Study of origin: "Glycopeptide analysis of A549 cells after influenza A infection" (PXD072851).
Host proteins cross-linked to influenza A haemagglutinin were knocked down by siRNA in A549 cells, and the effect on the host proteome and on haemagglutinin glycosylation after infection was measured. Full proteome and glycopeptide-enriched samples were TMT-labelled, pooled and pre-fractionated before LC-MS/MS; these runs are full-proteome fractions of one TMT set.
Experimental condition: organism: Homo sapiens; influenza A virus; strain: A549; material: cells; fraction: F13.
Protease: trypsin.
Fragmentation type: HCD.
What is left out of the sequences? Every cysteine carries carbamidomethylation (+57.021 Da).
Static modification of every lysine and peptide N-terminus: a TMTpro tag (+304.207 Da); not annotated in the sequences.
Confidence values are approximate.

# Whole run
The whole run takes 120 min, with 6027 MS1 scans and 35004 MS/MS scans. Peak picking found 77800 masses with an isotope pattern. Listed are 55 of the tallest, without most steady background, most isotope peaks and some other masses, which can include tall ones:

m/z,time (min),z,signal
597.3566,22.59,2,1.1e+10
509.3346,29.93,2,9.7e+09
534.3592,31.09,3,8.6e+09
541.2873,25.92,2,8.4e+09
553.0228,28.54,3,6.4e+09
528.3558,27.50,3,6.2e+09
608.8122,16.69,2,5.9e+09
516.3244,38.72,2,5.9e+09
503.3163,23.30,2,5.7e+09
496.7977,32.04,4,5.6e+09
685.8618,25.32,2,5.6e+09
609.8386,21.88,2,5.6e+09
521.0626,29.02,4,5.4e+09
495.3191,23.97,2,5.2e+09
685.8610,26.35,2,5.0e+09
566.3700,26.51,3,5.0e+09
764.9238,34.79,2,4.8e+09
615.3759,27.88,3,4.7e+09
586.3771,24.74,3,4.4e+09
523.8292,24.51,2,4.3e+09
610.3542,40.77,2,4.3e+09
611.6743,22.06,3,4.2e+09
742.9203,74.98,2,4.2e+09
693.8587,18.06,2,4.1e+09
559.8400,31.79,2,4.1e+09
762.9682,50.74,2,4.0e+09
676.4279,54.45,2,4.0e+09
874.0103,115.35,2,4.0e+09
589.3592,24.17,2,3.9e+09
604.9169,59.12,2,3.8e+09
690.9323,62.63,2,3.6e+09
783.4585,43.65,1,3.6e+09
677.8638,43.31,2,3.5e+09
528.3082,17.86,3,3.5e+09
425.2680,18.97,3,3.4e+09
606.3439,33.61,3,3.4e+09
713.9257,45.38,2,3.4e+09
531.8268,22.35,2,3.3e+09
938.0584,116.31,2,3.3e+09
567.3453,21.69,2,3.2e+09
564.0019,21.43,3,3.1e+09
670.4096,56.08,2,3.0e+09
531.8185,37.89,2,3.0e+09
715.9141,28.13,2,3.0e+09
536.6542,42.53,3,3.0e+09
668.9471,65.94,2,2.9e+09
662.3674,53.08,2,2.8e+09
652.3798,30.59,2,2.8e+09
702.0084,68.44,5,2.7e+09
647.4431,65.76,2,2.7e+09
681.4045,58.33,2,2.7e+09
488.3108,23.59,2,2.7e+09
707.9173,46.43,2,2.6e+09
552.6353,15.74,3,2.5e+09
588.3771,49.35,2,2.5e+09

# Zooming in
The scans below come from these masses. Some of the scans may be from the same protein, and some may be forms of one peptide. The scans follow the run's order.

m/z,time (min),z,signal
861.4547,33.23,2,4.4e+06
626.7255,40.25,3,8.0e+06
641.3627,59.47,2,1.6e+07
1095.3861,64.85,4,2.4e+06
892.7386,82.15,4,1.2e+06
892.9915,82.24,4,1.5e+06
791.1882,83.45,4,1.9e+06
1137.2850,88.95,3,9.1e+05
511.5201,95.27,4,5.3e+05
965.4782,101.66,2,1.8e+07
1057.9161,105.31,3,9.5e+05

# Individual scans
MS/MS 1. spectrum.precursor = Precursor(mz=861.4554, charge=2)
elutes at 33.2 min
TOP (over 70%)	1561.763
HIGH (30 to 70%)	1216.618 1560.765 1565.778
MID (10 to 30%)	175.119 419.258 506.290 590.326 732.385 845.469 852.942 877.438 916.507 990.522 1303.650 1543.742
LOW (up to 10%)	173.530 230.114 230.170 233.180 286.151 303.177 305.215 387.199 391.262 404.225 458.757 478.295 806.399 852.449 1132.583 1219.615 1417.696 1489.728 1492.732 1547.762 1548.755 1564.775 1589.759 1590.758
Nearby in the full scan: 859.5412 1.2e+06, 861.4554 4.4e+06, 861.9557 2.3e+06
What each peak is:
| m/z | ion |
|---|---|
| 175.119 | y1 |
| 230.114 | TQ internal |
| 286.151 | y2-NH3 |
| 303.177 | y2 |
| 305.215 | tag ion |
| 387.199 | y3-NH3 |
| 391.262 | a1 |
| 404.225 | y3 |
| 419.258 | b1 |
| 478.295 | a2 |
| 506.290 | b2 |
| 590.326 | y5 |
| 732.385 | b4 |
| 806.399 | y7 |
| 845.469 | b5 |
| 852.449 | prec-H2O++ |
| 852.942 | prec-NH3++ |
| 877.438 | y8 |
| 916.507 | b6 |
| 990.522 | y9 |
| 1132.583 | b8 |
| 1216.618 | y11 |
| 1219.615 | b9 |
| 1303.650 | y12 |
Peptide matches: {"NSPELASESVTQR": "high, 99%"}
Source protein: Supervillin (SVIL, O95425)

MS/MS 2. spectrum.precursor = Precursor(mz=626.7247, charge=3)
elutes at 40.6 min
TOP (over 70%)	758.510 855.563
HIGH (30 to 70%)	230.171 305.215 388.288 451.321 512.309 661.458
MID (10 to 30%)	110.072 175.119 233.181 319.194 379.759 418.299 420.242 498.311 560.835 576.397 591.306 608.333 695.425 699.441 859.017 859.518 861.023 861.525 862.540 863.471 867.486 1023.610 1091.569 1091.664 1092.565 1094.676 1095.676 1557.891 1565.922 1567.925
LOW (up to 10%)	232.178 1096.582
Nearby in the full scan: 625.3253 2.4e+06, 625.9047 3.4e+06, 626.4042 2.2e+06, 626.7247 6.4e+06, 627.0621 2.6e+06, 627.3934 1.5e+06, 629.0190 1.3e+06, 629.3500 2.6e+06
What each peak is:
| m/z | ion |
|---|---|
| 305.215 | tag ion |
| 379.759 | y4++ |
| 420.242 | b1 |
| 451.321 | y1 |
| 512.309 | b4++ |
| 560.835 | b5++ |
| 591.306 | b3 |
| 661.458 | y3 |
| 758.510 | y4 |
| 855.563 | y5 |
| 1023.610 | b4 |
Peptide matches: {"DGNKPPPLK": "high, 99%"}
Source protein: PDZ domain-containing protein 8 (PDZD8, Q8NEN9)

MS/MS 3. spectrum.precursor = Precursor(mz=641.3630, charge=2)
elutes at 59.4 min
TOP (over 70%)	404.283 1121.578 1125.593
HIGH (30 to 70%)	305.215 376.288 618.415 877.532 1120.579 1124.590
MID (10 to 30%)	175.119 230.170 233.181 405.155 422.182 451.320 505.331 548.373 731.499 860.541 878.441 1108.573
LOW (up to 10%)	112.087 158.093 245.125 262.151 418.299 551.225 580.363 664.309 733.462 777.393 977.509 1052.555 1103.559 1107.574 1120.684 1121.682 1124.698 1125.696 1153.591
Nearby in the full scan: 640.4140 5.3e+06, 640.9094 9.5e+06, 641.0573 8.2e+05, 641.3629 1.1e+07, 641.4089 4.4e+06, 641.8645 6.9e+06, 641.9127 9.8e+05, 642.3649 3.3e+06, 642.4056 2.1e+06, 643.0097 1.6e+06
What each peak is:
| m/z | ion |
|---|---|
| 112.087 | immonium R-NH3 |
| 158.093 | y1-NH3 |
| 175.119 | y1 |
| 245.125 | y2-NH3 |
| 262.151 | y2 |
| 305.215 | tag ion |
| 376.288 | a1 |
| 404.283 | b1 |
| 405.155 | y3-NH3 |
| 422.182 | y3 |
| 505.331 | b2 |
| 551.225 | y4 |
| 618.415 | b3 |
| 664.309 | y5 |
| 731.499 | b4 |
| 777.393 | y6 |
| 860.541 | b5 |
| 878.441 | y7 |
Peptide matches: {"VTLLECSR": "high, 99%"}
Source protein: PDZ domain-containing protein 8 (PDZD8, Q8NEN9)

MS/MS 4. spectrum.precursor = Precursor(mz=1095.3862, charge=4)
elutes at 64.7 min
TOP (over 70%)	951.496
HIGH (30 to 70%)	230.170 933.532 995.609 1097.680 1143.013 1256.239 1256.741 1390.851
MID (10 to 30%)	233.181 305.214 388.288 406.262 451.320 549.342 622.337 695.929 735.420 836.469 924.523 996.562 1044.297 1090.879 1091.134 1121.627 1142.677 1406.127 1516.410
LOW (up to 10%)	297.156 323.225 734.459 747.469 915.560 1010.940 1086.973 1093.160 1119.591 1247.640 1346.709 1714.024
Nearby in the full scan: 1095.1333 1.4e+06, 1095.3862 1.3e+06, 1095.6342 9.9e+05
What each peak is:
| m/z | ion |
|---|---|
| 297.156 | PAQ internal |
| 305.214 | tag ion |
| 406.262 | b1 |
| 451.320 | y1 |
| 549.342 | y7++ |
| 622.337 | b3 |
| 695.929 | y10++ |
| 735.420 | b4 |
| 747.469 | y4 |
| 836.469 | b5 |
| 915.560 | PAQVSK internal |
| 924.523 | b12-H2O++ |
| 933.532 | b12++ |
| 951.496 | b6 |
| 1010.940 | y20+++ |
| 1093.160 | y15++ |
| 1097.680 | y7 |
| 1119.591 | b8 |
| 1142.677 | y24+++ |
| 1143.013 | y24+++ iso1 |
| 1247.640 | b9 |
| 1256.239 | y18++ |
| 1256.741 | y18++ iso1 |
| 1346.709 | b10 |
| 1390.851 | y10 |
Peptide matches: {"TSEITDPAQVSKPTQGSAFKPPVPPRPQAK picked at isotope +2": "fairly high, 90%"}
Source protein: PDZ domain-containing protein 8 (PDZD8, Q8NEN9)

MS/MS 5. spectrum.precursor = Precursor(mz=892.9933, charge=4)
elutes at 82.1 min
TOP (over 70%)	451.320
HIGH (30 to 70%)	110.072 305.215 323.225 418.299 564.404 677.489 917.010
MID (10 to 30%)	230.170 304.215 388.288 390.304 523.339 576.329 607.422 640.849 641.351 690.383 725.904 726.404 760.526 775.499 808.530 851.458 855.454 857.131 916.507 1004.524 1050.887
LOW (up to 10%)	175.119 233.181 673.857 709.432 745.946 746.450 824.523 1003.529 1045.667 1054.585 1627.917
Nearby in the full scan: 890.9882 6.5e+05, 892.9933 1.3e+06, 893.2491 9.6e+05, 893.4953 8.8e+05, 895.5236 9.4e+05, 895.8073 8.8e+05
What each peak is:
| m/z | ion |
|---|---|
| 110.072 | immonium H |
| 175.119 | y1 |
| 304.215 | y2++ |
| 305.215 | tag ion |
| 390.304 | a1 |
| 418.299 | b1 |
| 576.329 | b9++ |
| 607.422 | y2 |
| 640.849 | b10++ |
| 641.351 | b10++ iso1 |
| 690.383 | b11++ |
| 709.432 | b4 |
| 725.904 | b12++ |
| 726.404 | b12++ iso1 |
| 745.946 | y11++ |
| 746.450 | y11++ iso1 |
| 1054.585 | y7 |
Peptide matches: {"LPGHAGSINEVAFHPDEPIIISASSDKR picked at isotope +3": "fairly high, 90%"}
Source protein: U5 small nuclear ribonucleoprotein 40 kDa protein (SNRNP40, Q96DI7)

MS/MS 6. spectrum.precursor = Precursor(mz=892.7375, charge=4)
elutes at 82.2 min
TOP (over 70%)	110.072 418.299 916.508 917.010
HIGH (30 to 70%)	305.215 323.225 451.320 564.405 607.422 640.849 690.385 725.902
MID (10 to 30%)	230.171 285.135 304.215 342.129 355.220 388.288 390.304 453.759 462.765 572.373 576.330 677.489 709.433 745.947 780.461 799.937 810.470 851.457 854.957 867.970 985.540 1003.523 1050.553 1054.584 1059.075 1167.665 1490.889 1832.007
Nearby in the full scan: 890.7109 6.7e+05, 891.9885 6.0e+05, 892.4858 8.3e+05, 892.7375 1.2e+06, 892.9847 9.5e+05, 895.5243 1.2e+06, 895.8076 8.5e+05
What each peak is:
| m/z | ion |
|---|---|
| 110.072 | immonium H |
| 285.135 | FH internal |
| 304.215 | y2++ |
| 305.215 | tag ion |
| 342.129 | PDE internal |
| 355.220 | b4++ |
| 390.304 | a1 |
| 418.299 | b1 |
| 453.759 | b7-H2O++ |
| 462.765 | b7++ |
| 572.373 | b3 |
| 576.330 | b9++ |
| 607.422 | y2 |
| 640.849 | b10++ |
| 690.385 | b11++ |
| 709.433 | b4 |
| 725.902 | b12++ |
| 745.947 | y11++ |
| 810.470 | y12++ |
| 867.970 | b14++ |
| 1054.584 | y7 |
| 1167.665 | y8 |
| 1490.889 | y11 |
Peptide matches: {"LPGHAGSINEVAFHPDEPIIISASSDKR picked at isotope +2": "high, 99%"}
Source protein: U5 small nuclear ribonucleoprotein 40 kDa protein (SNRNP40, Q96DI7)

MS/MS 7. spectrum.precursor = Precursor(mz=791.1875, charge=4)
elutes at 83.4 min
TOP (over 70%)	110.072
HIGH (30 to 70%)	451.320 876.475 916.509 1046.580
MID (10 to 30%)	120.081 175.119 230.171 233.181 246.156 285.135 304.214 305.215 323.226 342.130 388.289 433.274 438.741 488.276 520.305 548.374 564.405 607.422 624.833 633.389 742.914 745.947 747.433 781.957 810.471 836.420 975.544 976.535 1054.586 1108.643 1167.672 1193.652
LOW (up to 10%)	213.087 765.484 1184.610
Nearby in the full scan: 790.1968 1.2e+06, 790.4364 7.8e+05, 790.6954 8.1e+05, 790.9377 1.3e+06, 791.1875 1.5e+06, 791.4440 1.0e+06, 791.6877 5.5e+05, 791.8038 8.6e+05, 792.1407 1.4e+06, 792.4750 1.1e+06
What each peak is:
| m/z | ion |
|---|---|
| 110.072 | immonium H |
| 120.081 | immonium F |
| 175.119 | y1 |
| 213.087 | PD internal |
| 285.135 | FH internal |
| 304.214 | y2++ |
| 305.215 | tag ion |
| 342.130 | PDE internal |
| 433.274 | b2 |
| 520.305 | b3 |
| 607.422 | y2 |
| 633.389 | b4 |
| 745.947 | y11++ |
| 747.433 | b5 |
| 810.471 | y12++ |
| 836.420 | b13++ |
| 876.475 | b6 |
| 916.509 | y14++ |
| 975.544 | b7 |
| 1046.580 | b8 |
| 1054.586 | y7 |
| 1167.672 | y8 |
| 1193.652 | b9 |
Peptide matches: {"AGSINEVAFHPDEPIIISASSDKR": "high, 99%"}
Source protein: U5 small nuclear ribonucleoprotein 40 kDa protein (SNRNP40, Q96DI7)

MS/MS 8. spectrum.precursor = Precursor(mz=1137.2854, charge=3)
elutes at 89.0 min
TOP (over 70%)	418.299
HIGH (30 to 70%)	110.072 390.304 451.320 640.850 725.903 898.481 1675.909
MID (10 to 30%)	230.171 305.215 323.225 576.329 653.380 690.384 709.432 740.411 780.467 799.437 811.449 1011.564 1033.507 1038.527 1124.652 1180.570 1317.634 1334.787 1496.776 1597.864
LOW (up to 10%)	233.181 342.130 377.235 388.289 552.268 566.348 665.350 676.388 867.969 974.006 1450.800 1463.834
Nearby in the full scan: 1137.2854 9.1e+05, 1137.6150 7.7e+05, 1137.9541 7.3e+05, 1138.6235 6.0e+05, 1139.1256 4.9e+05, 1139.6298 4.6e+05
What each peak is:
| m/z | ion |
|---|---|
| 110.072 | immonium H |
| 305.215 | tag ion |
| 342.130 | PDE internal |
| 390.304 | a1 |
| 418.299 | b1 |
| 451.320 | y1 |
| 552.268 | PDEPI internal |
| 566.348 | y2 |
| 576.329 | b9++ |
| 640.850 | b10++ |
| 653.380 | y3 |
| 665.350 | PDEPII internal |
| 690.384 | b11++ |
| 709.432 | b4 |
| 725.903 | b12++ |
| 740.411 | y4 |
| 780.467 | b5 |
| 799.437 | b13++ |
| 811.449 | y5 |
| 867.969 | b14++ |
| 898.481 | y6 |
| 974.006 | b16++ |
| 1011.564 | y7 |
| 1038.527 | b17++ |
| 1124.652 | y8 |
| 1334.787 | y10 |
| 1450.800 | b12 |
| 1463.834 | y11 |
| 1496.776 | y26++ |
| 1597.864 | b13 |
| 1675.909 | y13 |
Peptide matches: {"LPGHAGSINEVAFHPDEPIIISASSDK": "high, 99%"}
Source protein: U5 small nuclear ribonucleoprotein 40 kDa protein (SNRNP40, Q96DI7)

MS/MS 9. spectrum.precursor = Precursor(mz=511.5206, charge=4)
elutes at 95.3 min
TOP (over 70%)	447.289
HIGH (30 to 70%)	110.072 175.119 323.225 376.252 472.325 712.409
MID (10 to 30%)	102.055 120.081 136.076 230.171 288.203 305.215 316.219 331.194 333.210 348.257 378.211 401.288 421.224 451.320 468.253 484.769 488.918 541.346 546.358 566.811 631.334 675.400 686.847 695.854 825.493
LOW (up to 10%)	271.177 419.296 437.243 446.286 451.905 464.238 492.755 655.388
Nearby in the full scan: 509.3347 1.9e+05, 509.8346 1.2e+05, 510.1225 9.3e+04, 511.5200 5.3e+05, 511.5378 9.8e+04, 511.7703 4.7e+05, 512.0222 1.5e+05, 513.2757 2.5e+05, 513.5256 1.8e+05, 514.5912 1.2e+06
What each peak is: -
Peptide matches: unidentified

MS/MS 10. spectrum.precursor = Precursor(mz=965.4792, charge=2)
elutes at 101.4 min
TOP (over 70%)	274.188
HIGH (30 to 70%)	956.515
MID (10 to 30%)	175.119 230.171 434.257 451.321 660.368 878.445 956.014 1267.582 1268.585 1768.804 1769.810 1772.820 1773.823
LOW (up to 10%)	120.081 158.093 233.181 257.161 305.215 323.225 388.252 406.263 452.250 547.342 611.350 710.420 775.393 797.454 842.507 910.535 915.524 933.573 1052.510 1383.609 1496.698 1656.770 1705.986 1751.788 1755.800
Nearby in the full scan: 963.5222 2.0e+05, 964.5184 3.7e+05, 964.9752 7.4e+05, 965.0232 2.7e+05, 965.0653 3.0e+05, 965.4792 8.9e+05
What each peak is:
| m/z | ion |
|---|---|
| 120.081 | immonium F |
| 158.093 | y1-NH3 |
| 175.119 | y1 |
| 257.161 | y2-NH3 |
| 274.188 | y2 |
| 305.215 | tag ion |
| 406.263 | a1 |
| 434.257 | b1 |
| 547.342 | b2 |
| 660.368 | y6 |
| 775.393 | y7 |
| 878.445 | b5 |
| 1267.582 | y11 |
| 1268.585 | y11 iso1 |
Peptide matches: {"ELDSEFEDLASDVR picked at isotope +1": "high, 99%"}
Source protein: PDZ domain-containing protein 8 (PDZD8, Q8NEN9)

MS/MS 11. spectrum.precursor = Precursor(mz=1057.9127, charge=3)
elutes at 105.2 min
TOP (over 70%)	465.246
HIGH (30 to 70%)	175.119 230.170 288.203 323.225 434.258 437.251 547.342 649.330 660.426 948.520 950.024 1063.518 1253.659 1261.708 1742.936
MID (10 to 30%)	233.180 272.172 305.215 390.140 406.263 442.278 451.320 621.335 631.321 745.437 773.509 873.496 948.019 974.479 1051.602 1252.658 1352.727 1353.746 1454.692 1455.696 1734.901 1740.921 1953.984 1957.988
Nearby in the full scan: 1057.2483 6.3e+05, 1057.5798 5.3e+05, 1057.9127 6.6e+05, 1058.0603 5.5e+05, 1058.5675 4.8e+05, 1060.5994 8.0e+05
What each peak is: -
Peptide matches: unassigned

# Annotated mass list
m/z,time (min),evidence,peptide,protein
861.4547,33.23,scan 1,NSPELASESVTQR,SVIL
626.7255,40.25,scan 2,DGNKPPPLK,PDZD8
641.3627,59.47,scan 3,VTLLECSR,PDZD8
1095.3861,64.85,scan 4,TSEITDPAQVSKPTQGSAFKPPVPPRPQAK picked at isotope +2,PDZD8
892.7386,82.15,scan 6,LPGHAGSINEVAFHPDEPIIISASSDKR picked at isotope +2,SNRNP40
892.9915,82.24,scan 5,LPGHAGSINEVAFHPDEPIIISASSDKR picked at isotope +3,SNRNP40
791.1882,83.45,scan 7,AGSINEVAFHPDEPIIISASSDKR,SNRNP40
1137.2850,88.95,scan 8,LPGHAGSINEVAFHPDEPIIISASSDK,SNRNP40
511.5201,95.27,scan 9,not assigned,-
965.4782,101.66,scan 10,ELDSEFEDLASDVR picked at isotope +1,PDZD8
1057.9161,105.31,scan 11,not assigned,-

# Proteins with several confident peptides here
- Scans 2, 3, 4 and 10: 4 peptides of PDZ domain-containing protein 8 (PDZD8, Q8NEN9). These scans cover residues 325-332, 493-506 and 560-598 of its 1154 residues.
- Scans 5, 6, 7 and 8: 3 peptides of U5 small nuclear ribonucleoprotein 40 kDa protein (SNRNP40, Q96DI7). These scans cover residues 323-350 of its 357 residues.